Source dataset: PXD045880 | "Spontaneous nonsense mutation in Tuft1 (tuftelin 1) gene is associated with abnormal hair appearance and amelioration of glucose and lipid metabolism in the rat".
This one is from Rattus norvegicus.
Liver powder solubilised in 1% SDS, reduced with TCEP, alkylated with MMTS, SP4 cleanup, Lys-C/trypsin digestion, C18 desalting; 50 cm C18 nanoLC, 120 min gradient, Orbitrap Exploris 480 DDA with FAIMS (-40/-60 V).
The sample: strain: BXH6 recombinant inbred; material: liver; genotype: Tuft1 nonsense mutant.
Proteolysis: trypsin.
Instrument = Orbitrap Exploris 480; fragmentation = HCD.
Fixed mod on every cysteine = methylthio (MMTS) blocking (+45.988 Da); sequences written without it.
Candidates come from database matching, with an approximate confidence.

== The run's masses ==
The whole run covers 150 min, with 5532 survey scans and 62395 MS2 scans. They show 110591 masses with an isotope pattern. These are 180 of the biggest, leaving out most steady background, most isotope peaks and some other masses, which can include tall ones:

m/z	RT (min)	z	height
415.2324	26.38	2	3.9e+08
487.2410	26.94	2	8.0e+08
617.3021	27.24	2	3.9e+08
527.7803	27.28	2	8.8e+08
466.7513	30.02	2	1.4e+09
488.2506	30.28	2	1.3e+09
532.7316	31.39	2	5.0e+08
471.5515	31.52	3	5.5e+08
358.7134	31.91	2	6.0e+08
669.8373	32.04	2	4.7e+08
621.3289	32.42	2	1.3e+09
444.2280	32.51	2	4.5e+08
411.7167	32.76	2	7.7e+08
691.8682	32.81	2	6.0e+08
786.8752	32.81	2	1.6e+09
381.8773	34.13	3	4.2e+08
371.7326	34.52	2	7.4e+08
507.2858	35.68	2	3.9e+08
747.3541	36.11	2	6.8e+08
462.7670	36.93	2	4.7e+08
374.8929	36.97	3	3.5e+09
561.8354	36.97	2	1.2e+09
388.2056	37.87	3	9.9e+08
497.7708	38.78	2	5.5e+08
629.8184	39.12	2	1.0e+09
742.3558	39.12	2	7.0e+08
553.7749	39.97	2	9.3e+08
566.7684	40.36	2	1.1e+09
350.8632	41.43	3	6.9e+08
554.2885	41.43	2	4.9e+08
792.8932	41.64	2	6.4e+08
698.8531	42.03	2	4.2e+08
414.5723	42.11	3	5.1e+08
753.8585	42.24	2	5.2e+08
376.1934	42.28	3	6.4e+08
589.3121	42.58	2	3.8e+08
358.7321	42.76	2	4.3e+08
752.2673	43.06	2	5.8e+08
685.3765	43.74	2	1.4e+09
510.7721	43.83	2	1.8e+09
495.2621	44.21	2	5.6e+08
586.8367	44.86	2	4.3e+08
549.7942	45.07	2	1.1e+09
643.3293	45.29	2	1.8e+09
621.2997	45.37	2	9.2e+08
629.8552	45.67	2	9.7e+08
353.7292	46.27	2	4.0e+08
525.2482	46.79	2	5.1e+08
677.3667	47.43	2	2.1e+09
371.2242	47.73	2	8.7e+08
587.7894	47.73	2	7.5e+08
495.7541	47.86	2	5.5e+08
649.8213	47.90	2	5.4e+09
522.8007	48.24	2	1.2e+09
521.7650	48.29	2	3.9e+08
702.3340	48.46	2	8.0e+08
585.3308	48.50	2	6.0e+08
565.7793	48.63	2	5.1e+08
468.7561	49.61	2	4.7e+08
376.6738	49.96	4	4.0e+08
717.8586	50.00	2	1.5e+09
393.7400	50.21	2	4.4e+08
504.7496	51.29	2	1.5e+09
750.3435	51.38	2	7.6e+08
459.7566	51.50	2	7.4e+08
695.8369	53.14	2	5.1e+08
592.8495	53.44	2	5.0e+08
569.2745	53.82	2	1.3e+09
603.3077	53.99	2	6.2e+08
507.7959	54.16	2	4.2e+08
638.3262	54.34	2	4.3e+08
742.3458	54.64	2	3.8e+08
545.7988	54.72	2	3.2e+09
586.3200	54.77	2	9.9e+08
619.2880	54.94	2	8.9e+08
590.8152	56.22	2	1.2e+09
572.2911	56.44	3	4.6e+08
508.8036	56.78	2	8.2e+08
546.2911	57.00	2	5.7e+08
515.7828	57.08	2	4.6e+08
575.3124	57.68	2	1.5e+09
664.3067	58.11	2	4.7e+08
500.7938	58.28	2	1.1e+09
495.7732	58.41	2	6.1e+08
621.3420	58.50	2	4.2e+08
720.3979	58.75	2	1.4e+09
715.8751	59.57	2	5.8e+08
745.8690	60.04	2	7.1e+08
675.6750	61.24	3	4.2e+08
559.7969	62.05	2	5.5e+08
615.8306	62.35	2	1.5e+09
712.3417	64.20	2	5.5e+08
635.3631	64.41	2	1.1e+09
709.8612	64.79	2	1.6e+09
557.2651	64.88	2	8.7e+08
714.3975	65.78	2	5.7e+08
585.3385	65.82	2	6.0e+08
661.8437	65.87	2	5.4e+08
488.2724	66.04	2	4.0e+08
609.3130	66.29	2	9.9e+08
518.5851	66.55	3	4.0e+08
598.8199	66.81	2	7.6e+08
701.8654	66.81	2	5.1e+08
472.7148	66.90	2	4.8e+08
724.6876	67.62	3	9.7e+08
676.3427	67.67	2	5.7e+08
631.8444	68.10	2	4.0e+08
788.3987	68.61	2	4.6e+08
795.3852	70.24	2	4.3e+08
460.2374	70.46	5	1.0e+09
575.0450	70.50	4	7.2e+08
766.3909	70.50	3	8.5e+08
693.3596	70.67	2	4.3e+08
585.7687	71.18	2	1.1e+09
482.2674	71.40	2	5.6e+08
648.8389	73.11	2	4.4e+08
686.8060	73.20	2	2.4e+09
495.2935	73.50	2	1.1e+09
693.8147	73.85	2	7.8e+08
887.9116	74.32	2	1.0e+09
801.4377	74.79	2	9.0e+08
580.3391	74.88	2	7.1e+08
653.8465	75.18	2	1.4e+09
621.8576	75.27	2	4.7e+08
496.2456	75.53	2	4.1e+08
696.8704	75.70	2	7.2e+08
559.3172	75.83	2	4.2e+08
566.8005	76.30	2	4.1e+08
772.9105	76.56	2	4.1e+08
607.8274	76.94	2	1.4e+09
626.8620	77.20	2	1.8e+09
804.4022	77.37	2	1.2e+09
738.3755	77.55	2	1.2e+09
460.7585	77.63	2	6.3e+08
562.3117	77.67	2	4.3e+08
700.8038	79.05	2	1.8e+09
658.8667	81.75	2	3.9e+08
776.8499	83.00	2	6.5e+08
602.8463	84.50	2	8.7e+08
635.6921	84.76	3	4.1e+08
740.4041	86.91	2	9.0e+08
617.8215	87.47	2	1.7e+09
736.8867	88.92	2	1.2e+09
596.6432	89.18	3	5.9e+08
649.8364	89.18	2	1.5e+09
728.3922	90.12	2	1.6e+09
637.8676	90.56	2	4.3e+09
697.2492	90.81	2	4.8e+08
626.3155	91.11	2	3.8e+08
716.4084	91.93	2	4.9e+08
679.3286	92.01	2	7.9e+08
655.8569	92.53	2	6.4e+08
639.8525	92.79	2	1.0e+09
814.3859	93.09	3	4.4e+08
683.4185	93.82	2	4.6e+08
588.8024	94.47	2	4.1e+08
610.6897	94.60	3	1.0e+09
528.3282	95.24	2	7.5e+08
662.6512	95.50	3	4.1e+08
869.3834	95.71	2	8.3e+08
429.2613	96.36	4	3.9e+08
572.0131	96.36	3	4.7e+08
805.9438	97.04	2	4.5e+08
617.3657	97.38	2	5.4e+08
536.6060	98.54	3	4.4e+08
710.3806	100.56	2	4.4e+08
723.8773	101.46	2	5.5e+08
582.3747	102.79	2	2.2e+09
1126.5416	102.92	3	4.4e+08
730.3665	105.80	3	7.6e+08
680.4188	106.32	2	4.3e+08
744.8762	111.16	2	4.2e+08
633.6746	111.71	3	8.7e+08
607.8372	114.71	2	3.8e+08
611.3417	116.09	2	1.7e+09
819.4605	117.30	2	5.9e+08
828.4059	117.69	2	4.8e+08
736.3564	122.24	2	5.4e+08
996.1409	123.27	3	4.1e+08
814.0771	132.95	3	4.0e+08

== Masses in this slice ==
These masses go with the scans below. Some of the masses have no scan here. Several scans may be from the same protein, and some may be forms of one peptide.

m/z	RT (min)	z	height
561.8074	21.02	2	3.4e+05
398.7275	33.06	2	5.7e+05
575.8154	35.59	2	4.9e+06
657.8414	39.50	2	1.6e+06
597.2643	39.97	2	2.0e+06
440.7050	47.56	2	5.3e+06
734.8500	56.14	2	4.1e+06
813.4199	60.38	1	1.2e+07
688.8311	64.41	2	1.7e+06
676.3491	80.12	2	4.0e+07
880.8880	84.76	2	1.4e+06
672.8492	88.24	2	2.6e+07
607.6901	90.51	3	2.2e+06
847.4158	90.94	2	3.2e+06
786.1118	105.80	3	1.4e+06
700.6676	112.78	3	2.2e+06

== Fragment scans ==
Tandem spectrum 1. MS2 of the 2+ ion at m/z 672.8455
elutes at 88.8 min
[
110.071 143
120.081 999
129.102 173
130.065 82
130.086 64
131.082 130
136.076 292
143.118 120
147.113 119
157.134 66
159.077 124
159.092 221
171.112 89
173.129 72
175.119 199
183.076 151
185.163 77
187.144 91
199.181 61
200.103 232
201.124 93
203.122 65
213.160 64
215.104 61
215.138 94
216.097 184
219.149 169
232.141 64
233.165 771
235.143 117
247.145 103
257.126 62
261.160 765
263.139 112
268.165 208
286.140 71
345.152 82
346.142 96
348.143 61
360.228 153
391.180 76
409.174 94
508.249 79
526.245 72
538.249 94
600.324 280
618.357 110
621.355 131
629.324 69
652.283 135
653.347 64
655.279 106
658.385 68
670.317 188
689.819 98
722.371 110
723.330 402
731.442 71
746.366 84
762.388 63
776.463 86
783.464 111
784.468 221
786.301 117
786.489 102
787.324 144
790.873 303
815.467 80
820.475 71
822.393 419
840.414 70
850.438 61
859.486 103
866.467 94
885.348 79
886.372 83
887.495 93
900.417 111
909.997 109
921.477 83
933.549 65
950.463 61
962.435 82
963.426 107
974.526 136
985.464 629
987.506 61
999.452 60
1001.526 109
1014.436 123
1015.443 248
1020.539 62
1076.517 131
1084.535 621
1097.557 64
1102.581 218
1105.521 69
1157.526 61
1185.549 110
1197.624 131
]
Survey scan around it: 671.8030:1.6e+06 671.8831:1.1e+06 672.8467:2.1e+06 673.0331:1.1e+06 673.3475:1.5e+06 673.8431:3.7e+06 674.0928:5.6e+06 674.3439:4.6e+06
Peptide: FLVYVANFDEK [high]
Peak identities: y1 = 147.113; y3 = 391.180; y4 = 538.249; y5 = 652.283; y6 = 723.330; y7 = 822.393; y8 = 985.464; y9 = 1084.535; y10 = 1197.624; b2 = 261.160; b3 = 360.228; y1-H2O = 129.102; y1-NH3 = 130.086; a2 = 233.165; imm. F = 120.081; imm. Y = 136.076
Likely co-fragmented peptide: AQGLISHIIYAQTLVM[+15.9949]DK, charge 3, m/z 673.04; its peaks: b2 = 200.103; b3 = 257.126; y3 = 409.174; y6 = 722.371; y7 = 850.438; y8 = 921.477; b9 = 933.549

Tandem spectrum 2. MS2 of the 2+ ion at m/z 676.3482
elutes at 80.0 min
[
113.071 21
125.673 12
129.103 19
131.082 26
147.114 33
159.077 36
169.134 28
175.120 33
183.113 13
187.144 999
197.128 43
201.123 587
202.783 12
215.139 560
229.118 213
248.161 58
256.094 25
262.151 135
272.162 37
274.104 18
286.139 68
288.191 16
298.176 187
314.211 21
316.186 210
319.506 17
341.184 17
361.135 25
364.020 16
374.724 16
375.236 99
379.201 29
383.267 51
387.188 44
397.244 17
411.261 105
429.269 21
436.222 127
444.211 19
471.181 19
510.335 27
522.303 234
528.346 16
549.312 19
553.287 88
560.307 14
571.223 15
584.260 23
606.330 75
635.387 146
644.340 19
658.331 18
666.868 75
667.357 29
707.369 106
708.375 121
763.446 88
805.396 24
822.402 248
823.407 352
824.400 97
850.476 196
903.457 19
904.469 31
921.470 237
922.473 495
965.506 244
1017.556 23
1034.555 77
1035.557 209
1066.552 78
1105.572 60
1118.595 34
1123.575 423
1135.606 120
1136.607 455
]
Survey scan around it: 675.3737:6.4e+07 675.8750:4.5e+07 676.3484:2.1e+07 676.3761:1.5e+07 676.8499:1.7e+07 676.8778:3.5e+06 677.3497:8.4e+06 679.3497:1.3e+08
Peptide: DLGTDSQIFISR [high]
Peak identities: y1 = 175.120; y2 = 262.151; y3 = 375.236; y4 = 522.303; y5 = 635.387; y6 = 763.446; y7 = 850.476; y8 = 965.506; y9 = 1066.552; y10 = 1123.575; b2 = 229.118; b3 = 286.139; b4 = 387.188; y10-H2O = 1105.572; y10-H2O^2 = 553.287; a2 = 201.123; internal GTD-H2O = 256.094; internal LGT = 272.162; internal GTD = 274.104; internal GTDS = 361.135; internal DSQI = 444.211
Likely co-fragmented peptide: TLTIVDTGIGMTK, charge 2, m/z 675.37; its peaks: y1 = 147.114; b2 = 215.139; y2 = 248.161; b3 = 316.186; y3 = 379.201; b4 = 429.269; y4 = 436.222; y6 = 606.330; y8 = 822.402; y9 = 921.470; y10 = 1034.555; y11 = 1135.606

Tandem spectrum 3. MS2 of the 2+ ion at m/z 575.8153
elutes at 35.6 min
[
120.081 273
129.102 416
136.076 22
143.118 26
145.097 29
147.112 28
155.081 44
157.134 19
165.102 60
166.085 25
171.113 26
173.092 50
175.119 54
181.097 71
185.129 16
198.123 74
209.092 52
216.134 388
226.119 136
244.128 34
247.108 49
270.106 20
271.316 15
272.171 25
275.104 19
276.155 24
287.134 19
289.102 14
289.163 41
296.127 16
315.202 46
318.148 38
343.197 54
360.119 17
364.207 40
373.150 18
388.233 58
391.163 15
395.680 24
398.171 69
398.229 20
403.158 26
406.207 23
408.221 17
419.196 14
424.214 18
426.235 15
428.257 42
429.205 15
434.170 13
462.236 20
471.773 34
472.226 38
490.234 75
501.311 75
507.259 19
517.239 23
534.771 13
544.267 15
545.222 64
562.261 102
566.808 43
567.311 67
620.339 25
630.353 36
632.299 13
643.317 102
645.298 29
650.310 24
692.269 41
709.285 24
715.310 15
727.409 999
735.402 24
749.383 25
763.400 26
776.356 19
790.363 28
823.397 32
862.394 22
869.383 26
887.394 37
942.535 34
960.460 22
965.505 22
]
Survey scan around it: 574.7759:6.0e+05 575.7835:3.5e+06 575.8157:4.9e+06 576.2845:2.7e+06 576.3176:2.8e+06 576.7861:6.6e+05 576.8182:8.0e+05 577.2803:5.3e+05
Peptide: [-17.0265]-QPSKPEIVNR [high]
Peak identities: y1 = 175.119; y2 = 289.163; y3 = 388.233; y4 = 501.311; y5 = 630.353; y6 = 727.409; y6^2 = 364.207; y7^2 = 428.257; y8 = 942.535; y8^2 = 471.773; b2 = 209.092; b3 = 296.127; b4 = 424.214; b6 = 650.310; b7 = 763.400; b4-H2O = 406.207; b6-H2O = 632.299; a2 = 181.097; a7 = 735.402; precursor-H2O^2 = 566.808; precursor-NH3^2 = 567.311

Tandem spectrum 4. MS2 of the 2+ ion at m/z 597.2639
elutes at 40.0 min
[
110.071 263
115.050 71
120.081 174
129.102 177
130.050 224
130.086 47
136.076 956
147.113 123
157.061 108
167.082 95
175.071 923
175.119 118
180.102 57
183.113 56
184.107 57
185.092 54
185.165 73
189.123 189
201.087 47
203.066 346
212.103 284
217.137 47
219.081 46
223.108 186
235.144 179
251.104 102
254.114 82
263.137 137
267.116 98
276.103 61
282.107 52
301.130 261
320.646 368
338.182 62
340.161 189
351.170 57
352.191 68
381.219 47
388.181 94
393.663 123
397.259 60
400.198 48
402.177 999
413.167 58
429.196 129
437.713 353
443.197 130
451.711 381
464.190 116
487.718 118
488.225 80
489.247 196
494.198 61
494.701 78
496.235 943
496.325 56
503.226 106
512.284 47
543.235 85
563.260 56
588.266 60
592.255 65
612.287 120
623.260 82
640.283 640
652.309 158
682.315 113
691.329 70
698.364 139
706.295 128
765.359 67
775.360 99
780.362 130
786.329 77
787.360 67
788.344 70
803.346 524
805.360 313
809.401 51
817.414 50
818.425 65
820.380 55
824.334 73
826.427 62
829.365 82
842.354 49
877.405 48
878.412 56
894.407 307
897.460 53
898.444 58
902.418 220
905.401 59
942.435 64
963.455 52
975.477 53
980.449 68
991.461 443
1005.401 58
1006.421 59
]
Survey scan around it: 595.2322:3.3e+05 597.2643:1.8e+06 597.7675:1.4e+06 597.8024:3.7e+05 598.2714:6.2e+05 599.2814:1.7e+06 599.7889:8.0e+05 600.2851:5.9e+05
Peptide: DSPNQYHYVA [high]
Peak identities: y2 = 189.123; y3 = 352.191; y4 = 489.247; y5 = 652.309; y6 = 780.362; y7 = 894.407; y8 = 991.461; y8^2 = 496.235; b2 = 203.066; b7 = 842.354; b8 = 1005.401; y8-NH3^2 = 487.718; b3-H2O = 282.107; b7-H2O = 824.334; b7-NH3^2 = 413.167; b8-H2O^2 = 494.198; b8-NH3^2 = 494.701; a2 = 175.071; precursor-H2O^2 = 588.266; internal PNQ = 340.161; internal HYV = 400.198; internal YHY = 464.190; internal PNQY = 503.226; internal NQYH = 543.235; internal YHYV = 563.260; internal QYHY = 592.255; internal PNQYH = 640.283; internal PNQYHY = 803.346; imm. H = 110.071; imm. Y = 136.076

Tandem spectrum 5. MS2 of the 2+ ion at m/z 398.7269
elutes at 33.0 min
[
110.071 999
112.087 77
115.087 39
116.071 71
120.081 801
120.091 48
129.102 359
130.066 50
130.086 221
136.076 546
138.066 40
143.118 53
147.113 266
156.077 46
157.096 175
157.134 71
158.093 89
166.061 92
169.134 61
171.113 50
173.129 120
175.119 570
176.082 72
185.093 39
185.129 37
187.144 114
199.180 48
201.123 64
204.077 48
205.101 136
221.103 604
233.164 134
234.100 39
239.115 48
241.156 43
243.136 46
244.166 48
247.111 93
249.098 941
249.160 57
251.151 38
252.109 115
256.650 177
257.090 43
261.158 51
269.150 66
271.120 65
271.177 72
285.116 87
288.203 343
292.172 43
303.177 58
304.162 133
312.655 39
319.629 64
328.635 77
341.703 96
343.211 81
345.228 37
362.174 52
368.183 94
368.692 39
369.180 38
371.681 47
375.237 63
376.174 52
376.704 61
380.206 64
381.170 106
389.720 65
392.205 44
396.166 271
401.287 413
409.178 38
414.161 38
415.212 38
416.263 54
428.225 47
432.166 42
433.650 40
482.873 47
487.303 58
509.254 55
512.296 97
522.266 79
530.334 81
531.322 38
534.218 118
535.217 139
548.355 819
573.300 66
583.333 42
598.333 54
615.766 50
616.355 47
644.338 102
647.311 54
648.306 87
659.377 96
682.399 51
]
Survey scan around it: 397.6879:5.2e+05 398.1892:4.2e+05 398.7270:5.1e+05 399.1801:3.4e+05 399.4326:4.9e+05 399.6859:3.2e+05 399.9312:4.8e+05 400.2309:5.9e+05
Peptide: HGSNILR [fairly high]
Peak identities: y1 = 175.119; y2 = 288.203; y3 = 401.287; y6 = 659.377; b4 = 396.166; b5 = 509.254; y1-NH3 = 158.093; y2-NH3 = 271.177; precursor-H2O^2 = 389.720; imm. H = 110.071; imm. R-NH3 = 112.087

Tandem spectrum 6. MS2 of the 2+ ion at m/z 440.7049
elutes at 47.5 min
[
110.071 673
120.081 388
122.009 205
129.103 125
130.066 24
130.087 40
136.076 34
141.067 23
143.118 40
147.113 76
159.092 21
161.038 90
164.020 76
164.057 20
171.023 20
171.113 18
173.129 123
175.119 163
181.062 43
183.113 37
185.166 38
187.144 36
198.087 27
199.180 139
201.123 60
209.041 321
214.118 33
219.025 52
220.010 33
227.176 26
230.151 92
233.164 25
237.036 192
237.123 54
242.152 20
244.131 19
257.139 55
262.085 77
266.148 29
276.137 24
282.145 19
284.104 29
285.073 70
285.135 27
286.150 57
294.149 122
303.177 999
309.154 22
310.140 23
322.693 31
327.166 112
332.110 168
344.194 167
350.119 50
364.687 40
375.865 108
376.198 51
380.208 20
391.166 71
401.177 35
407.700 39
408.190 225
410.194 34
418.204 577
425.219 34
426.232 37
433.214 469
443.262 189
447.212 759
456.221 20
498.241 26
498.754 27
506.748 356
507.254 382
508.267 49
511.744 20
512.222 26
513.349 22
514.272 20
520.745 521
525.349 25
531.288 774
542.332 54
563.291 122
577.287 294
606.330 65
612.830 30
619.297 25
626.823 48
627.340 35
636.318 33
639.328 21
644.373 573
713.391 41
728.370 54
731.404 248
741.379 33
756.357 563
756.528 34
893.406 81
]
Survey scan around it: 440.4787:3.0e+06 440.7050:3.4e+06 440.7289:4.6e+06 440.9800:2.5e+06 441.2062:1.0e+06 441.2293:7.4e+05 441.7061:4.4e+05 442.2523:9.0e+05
Peptide: CSLIDQR [high]
Peak identities: y1 = 175.119; y2 = 303.177; y3 = 418.204; y4 = 531.288; y4^2 = 266.148; y5 = 644.373; y5^2 = 322.693; y6 = 731.404; b2 = 237.036; b3 = 350.119; y2-NH3 = 286.150; y3-NH3 = 401.177; y4-H2O^2 = 257.139; y5-NH3 = 627.340; y6-H2O = 713.391; b2-H2O = 219.025; b3-H2O = 332.110; a1 = 122.009; a2 = 209.041

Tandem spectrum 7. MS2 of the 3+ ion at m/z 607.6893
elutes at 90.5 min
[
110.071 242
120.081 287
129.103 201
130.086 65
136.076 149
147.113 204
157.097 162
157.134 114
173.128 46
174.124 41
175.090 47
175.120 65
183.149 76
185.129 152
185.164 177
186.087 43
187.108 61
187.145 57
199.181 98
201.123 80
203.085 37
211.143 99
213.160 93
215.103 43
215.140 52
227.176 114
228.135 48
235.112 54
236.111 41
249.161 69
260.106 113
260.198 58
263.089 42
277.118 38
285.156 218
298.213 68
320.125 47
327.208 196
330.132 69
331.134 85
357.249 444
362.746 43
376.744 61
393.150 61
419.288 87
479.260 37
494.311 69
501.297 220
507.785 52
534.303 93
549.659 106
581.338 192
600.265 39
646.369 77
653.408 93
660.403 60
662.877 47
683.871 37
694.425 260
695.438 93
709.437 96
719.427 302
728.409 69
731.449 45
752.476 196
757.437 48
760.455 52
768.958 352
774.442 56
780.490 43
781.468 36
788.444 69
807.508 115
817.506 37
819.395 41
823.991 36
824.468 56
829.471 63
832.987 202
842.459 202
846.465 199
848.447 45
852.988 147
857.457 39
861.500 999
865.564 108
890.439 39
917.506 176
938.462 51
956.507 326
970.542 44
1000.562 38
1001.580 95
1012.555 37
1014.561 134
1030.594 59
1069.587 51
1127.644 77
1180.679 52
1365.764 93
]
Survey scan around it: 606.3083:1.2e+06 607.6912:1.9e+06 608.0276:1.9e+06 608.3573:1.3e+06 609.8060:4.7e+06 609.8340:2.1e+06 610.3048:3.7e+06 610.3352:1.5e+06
Peptide: VGQVIRVICILSHPIK [high]
Peak identities: y1 = 147.113; y2 = 260.198; y3 = 357.249; y4 = 494.311; y5 = 581.338; y6 = 694.425; y7 = 807.508; y8 = 956.507; y9 = 1069.587; y11^2 = 662.877; y12^2 = 719.427; y13^2 = 768.958; y14^2 = 832.987; y15^2 = 861.500; b2 = 157.097; b3 = 285.156; b6 = 653.408; b6^2 = 327.208; b7 = 752.476; b7^2 = 376.744; b8 = 865.564; b9 = 1014.561; b9^2 = 507.785; b10 = 1127.644; y1-NH3 = 130.086; y13-NH3^2 = 760.455; y14-H2O^2 = 823.991; y14-NH3^2 = 824.468; y15-NH3^2 = 852.988; b15-NH3^2 = 829.471; a2 = 129.103; internal LS-CO = 173.128; internal PI-CO = 183.149; internal VI-CO = 185.164; internal GQ = 186.087; internal IL-CO = 199.181; internal LS = 201.123; internal PI = 211.143; internal VI = 213.160; internal IL = 227.176; internal QV = 228.135; internal IC = 263.089; imm. H = 110.071

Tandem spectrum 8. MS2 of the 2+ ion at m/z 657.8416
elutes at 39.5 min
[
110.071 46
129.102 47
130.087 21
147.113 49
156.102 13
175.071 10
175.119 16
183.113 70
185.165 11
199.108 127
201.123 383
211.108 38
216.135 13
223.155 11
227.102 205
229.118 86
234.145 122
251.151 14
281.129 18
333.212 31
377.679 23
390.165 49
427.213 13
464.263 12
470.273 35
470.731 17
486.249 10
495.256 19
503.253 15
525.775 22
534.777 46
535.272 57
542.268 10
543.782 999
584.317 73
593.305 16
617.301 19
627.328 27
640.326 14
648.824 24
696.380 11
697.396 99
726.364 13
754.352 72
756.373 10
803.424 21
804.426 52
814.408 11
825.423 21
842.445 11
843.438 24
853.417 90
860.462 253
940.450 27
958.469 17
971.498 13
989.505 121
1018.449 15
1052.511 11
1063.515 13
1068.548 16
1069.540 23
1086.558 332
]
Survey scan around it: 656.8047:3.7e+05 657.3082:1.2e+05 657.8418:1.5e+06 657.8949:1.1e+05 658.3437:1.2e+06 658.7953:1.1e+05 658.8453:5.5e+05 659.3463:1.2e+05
Peptide: EVPEYLNHVSK [high]
Peak identities: y1 = 147.113; y2 = 234.145; y3 = 333.212; y4 = 470.273; y5 = 584.317; y6 = 697.396; y7 = 860.462; y8 = 989.505; y8^2 = 495.256; y9 = 1086.558; y9^2 = 543.782; b2 = 229.118; y1-H2O = 129.102; y1-NH3 = 130.087; y2-H2O = 216.135; y7-H2O = 842.445; y7-NH3 = 843.438; y8-H2O = 971.498; y8-H2O^2 = 486.249; y9-H2O = 1068.548; y9-NH3 = 1069.540; y9-H2O^2 = 534.777; y9-NH3^2 = 535.272; b2-H2O = 211.108; b9-H2O = 1063.515; a2 = 201.123; internal PE-CO = 199.108; internal PE = 227.102; internal PEY = 390.165; internal LNHV = 464.263; internal PEYL = 503.253; internal PEYLNH = 754.352; imm. H = 110.071

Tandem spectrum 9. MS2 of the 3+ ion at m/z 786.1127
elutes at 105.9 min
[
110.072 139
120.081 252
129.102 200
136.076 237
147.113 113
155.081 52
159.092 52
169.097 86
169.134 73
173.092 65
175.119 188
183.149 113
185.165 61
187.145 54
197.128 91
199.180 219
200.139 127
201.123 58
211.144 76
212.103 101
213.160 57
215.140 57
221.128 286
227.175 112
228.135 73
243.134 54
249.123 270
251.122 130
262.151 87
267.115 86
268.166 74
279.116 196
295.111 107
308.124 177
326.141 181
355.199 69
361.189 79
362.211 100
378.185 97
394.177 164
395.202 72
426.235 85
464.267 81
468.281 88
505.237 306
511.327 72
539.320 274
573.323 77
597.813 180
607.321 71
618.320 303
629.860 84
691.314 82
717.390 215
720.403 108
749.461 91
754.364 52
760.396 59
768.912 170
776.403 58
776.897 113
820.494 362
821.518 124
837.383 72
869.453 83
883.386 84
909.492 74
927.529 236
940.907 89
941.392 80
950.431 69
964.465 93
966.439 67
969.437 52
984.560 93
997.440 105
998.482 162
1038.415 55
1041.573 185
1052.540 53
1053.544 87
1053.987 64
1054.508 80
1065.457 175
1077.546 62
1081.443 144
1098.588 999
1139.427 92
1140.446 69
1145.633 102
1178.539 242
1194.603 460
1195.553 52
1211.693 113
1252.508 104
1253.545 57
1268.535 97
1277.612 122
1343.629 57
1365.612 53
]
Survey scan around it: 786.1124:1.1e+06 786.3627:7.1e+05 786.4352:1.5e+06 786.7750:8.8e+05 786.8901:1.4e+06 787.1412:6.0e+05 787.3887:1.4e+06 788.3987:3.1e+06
Peptide: APVSALPLAPNNLGGGPIVLGGESR [fairly high]
Peak identities: y1 = 175.119; y2 = 262.151; y5 = 505.237; y6 = 618.320; y7 = 717.390; y9 = 927.529; y9^2 = 464.267; y10 = 984.560; y11 = 1041.573; y12 = 1098.588; y16^2 = 768.912; y19^2 = 909.492; b2 = 169.097; b3 = 268.166; b4 = 355.199; b5 = 426.235; b6 = 539.320; b8 = 749.461; b9 = 820.494; b12 = 1145.633; y16-NH3^2 = 760.396; a6 = 511.327; internal GGP = 212.103; internal LGG = 228.135; internal PVSAL = 468.281; internal PLAPNN = 607.321

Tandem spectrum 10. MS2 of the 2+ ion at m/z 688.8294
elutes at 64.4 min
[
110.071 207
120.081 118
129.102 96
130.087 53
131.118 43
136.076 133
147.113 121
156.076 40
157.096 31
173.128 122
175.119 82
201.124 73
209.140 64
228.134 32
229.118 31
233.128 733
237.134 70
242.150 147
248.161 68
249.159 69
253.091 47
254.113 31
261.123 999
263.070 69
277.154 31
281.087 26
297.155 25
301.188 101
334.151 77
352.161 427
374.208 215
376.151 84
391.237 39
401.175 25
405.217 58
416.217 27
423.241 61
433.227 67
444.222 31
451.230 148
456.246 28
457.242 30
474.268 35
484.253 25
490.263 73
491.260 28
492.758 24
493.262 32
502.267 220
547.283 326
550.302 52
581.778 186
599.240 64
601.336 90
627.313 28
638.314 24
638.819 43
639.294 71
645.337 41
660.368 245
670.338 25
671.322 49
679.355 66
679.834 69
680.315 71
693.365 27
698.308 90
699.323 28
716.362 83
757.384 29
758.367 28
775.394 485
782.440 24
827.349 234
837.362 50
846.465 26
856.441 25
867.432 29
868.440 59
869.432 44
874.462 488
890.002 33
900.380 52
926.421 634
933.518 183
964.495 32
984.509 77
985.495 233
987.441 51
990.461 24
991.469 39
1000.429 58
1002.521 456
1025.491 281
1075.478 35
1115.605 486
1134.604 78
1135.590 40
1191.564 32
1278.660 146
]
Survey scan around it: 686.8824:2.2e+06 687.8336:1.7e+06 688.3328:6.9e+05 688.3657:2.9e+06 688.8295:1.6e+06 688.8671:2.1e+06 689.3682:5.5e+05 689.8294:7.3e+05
Peptide: VDHVVEVCFQR [high]
Peak identities: y1 = 175.119; y4 = 599.240; y5 = 698.308; y6 = 827.349; y7 = 926.421; y8 = 1025.491; y9^2 = 581.778; y10^2 = 639.294; b3 = 352.161; b4 = 451.230; b5 = 550.302; b3-H2O = 334.151; precursor-NH3^2 = 680.315; imm. H = 110.071; imm. F = 120.081

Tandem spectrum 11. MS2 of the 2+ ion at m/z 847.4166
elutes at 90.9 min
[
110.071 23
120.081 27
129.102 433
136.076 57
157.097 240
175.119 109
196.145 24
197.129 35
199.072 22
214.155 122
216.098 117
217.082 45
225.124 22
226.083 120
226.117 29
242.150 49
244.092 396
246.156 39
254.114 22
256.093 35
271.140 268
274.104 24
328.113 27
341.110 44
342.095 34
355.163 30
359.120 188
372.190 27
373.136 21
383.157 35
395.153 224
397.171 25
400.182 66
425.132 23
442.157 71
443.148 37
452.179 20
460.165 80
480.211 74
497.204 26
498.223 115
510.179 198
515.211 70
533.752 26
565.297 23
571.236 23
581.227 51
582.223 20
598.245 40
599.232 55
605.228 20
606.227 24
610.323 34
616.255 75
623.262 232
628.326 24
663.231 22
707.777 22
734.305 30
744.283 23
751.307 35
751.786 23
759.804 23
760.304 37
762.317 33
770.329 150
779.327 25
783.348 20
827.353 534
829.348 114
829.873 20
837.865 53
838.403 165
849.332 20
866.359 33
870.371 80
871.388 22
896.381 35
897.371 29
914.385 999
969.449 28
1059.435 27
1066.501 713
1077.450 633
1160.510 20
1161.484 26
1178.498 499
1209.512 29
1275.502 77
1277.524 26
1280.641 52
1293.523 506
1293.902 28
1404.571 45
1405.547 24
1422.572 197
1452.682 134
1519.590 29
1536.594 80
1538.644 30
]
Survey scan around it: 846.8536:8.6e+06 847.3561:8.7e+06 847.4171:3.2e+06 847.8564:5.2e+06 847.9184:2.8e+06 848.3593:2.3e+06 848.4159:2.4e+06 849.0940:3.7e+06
Peptide: QIGDTLPVSCTISASR [fairly high]
Peak identities: y1 = 175.119; y7 = 783.348; y9 = 969.449; y10 = 1066.501; y10^2 = 533.752; y12 = 1280.641; y14 = 1452.682; b2 = 242.150; b6 = 628.326; b2-NH3 = 225.124; b4-NH3 = 397.171; b5-NH3 = 498.223; b6-H2O = 610.323; a2 = 214.155; precursor-H2O^2 = 838.403
Likely co-fragmented peptide: GVNEDTYSGFLDCAR, charge 2, m/z 846.86; its peaks: b2 = 157.097; y2 = 246.156; b3 = 271.140; y3 = 395.153; b4 = 400.182; y4 = 510.179; b5 = 515.211; b6 = 616.255; y5 = 623.262; y6 = 770.329; y7 = 827.353; y8 = 914.385; y9 = 1077.450; y10 = 1178.498; y11 = 1293.523; y12 = 1422.572

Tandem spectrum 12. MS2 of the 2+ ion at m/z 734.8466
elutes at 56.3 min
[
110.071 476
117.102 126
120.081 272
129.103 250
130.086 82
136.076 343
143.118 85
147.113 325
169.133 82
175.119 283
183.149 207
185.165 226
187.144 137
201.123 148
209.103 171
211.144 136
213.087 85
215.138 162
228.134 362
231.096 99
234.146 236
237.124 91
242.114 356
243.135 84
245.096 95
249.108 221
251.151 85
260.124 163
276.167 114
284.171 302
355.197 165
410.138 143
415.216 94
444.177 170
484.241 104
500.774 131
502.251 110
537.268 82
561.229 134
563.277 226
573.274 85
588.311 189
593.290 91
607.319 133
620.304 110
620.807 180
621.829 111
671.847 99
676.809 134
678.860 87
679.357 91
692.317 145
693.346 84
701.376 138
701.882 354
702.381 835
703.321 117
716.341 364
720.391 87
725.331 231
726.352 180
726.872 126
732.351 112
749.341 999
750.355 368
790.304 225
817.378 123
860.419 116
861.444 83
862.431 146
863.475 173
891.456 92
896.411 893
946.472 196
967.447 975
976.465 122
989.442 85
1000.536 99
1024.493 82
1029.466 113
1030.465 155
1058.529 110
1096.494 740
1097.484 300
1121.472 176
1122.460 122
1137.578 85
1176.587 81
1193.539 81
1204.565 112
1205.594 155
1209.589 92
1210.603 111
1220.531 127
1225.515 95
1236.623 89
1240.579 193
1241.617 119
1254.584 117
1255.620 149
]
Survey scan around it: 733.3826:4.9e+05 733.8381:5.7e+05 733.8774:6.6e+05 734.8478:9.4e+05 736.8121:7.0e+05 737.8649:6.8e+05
Peptide: ASTLEAFGESAETR [high]
Peak identities: y1 = 175.119; y2 = 276.167; y5 = 563.277; y6 = 692.317; y7 = 749.341; y8 = 896.411; y9 = 967.447; y10 = 1096.494; b3 = 260.124; b5 = 502.251; b12 = 1193.539; b3-H2O = 242.114; b4-H2O = 355.197; b5-H2O = 484.241; internal TLEA = 415.216; imm. F = 120.081

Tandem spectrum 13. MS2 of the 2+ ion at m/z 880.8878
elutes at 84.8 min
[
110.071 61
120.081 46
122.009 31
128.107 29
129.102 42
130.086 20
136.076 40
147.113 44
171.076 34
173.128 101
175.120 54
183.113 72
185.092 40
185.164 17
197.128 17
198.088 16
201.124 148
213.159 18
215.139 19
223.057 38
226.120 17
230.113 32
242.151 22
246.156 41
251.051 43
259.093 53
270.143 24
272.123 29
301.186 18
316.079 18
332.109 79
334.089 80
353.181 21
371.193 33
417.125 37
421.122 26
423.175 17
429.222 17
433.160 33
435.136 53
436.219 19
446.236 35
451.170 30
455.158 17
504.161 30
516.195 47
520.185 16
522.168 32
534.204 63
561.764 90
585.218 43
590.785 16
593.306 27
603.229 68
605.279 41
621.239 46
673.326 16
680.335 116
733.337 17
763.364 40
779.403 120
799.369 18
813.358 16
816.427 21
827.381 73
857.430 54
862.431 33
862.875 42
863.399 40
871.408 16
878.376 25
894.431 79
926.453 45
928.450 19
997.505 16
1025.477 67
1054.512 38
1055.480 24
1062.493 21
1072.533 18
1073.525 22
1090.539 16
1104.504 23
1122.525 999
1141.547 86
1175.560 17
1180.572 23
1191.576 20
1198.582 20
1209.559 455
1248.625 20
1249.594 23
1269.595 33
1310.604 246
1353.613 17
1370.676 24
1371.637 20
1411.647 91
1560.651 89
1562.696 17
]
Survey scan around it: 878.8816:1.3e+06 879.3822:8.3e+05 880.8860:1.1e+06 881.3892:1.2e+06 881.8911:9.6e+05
Peptide: VTCTTSPMDVSFAEAR [high]
Peak identities: y1 = 175.120; y2 = 246.156; y4 = 446.236; y5 = 593.306; y6 = 680.335; y7 = 779.403; y8 = 894.431; y9 = 1025.477; y10 = 1122.525; y10^2 = 561.764; y11 = 1209.559; y11^2 = 605.279; y12 = 1310.604; y13 = 1411.647; y14 = 1560.651; b2 = 201.124; b4 = 451.170; y10-H2O = 1104.504; b2-H2O = 183.113; b3-H2O = 332.109; b4-H2O = 433.160; b5-H2O = 534.204; b6-H2O = 621.239; a2 = 173.128; a4 = 423.175; internal SP = 185.092; internal TC-CO = 223.057; internal TC = 251.051; internal AEA = 272.123; imm. F = 120.081

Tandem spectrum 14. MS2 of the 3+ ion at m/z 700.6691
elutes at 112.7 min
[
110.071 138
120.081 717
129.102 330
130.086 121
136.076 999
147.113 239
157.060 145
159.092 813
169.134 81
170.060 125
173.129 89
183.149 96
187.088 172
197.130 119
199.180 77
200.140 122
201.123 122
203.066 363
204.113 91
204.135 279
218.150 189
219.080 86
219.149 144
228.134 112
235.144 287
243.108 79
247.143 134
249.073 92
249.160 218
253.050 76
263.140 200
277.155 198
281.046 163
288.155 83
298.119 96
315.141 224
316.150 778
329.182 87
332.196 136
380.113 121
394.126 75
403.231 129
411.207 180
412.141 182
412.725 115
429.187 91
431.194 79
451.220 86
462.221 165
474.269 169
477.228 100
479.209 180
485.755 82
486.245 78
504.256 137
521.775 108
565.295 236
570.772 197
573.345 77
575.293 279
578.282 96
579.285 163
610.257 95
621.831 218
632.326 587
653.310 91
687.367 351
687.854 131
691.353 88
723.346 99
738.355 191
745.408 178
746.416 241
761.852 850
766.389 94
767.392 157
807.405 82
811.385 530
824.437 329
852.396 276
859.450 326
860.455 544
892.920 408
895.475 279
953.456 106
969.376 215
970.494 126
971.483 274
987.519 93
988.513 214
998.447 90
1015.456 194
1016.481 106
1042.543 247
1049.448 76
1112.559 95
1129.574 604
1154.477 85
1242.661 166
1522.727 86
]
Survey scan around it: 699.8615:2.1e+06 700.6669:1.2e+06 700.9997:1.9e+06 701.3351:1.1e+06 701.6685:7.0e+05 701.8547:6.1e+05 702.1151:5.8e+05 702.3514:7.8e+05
Peptide: SDIYVCMISFAHNVAAQGK [fairly high]
Peak identities: y1 = 147.113; y2 = 204.135; y3 = 332.196; y4 = 403.231; y5 = 474.269; y8 = 824.437; y8^2 = 412.725; y9 = 895.475; y10 = 1042.543; y10^2 = 521.775; y11 = 1129.574; y11^2 = 565.295; y12 = 1242.661; y12^2 = 621.831; y14^2 = 761.852; y15^2 = 811.385; y16^2 = 892.920; b2 = 203.066; b3 = 316.150; b4 = 479.209; b5 = 578.282; y1-H2O = 129.102; y1-NH3 = 130.086; y8-NH3 = 807.405; y11-NH3 = 1112.559; a3 = 288.155; a4 = 451.220; internal IS-CO = 173.129; internal IS = 201.123; internal YV-CO = 235.144; internal VC = 249.073; internal IY-CO = 249.160; internal CM-CO = 253.050; internal YV = 263.140; internal IY = 277.155; internal CM = 281.046; internal VCM = 380.113; internal CMI = 394.126; imm. H = 110.071; imm. F = 120.081; imm. Y = 136.076

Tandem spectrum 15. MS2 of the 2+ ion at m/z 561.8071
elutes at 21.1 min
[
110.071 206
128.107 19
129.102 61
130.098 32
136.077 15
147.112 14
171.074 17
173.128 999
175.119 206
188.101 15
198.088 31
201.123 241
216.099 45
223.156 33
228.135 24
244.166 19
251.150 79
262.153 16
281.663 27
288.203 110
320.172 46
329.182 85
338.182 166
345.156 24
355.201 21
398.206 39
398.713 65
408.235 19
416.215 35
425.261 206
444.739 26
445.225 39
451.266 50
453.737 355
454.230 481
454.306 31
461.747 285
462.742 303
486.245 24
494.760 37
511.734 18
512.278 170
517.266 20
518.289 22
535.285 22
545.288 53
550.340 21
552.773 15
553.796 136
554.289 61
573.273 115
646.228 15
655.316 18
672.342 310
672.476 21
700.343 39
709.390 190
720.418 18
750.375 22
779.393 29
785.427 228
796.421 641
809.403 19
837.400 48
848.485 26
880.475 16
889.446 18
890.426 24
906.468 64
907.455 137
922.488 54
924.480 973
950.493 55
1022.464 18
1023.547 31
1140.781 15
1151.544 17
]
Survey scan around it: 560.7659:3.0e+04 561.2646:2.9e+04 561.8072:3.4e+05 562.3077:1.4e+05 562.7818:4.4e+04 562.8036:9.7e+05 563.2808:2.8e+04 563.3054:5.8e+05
Peptide: SLHLVSSHSR [high]
Peak identities: y1 = 175.119; y2 = 262.153; y4 = 486.245; y5 = 573.273; y6 = 672.342; y7 = 785.427; y8 = 922.488; y8^2 = 461.747; y9^2 = 518.289; b2 = 201.123; b3 = 338.182; b4 = 451.266; b5 = 550.340; y6-NH3 = 655.316; b3-H2O = 320.172; a2 = 173.128; imm. H = 110.071
Likely co-fragmented peptide: TVQSFHHLR, charge 2, m/z 562.80; its peaks: y2 = 288.203; b3 = 329.182; b4 = 416.215; y3 = 425.261; b6 = 700.343; y5 = 709.390; y6 = 796.421; b7 = 837.400; y7 = 924.480; y8 = 1023.547

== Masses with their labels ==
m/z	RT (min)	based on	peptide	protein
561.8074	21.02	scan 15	SLHLVSSHSR	Tbcd
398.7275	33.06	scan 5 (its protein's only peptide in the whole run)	HGSNILR	RGD1560775 protein (A1A5Q3) (rests on one peptide)
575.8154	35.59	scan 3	[-17.0265]-QPSKPEIVNR	Alcam
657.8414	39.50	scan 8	EVPEYLNHVSK	Cul4a
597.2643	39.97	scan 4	DSPNQYHYVA	Cul4a
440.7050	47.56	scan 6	CSLIDQR	Alcam
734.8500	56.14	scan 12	ASTLEAFGESAETR	Tbcd
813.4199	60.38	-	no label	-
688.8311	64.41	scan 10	VDHVVEVCFQR	Cul4a
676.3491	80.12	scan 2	DLGTDSQIFISR	Gdi2
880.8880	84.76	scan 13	VTCTTSPMDVSFAEAR	Tbcd
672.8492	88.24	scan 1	FLVYVANFDEK	Gdi2
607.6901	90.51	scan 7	VGQVIRVICILSHPIK	Gdi2
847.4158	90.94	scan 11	QIGDTLPVSCTISASR	Alcam
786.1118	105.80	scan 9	APVSALPLAPNNLGGGPIVLGGESR	Stx5
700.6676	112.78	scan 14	SDIYVCMISFAHNVAAQGK	Gdi2

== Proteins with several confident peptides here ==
- Scans 1, 2, 7 and 14: 4 peptides of Rab GDP dissociation inhibitor beta (Gdi2, P50399). These scans cover residues 143-153, 294-309, 330-348 and 391-402 of its 445 residues.
- Scans 3, 6 and 11: 3 peptides of CD166 antigen (Alcam, O35112). These scans cover residues 133-142, 313-319 and 345-360 of its 583 residues.
- Scans 4, 8 and 10: 3 peptides of Cullin-4A (Cul4a, B2RYJ3). These scans cover residues 255-265, 372-382 and 750-759 of its 759 residues.
- Scans 12, 13 and 15: 3 peptides of Tubulin-specific chaperone D (Tbcd, A0A8I5ZJB6). These scans cover residues 24-37, 720-729 and 801-816 of its 1208 residues.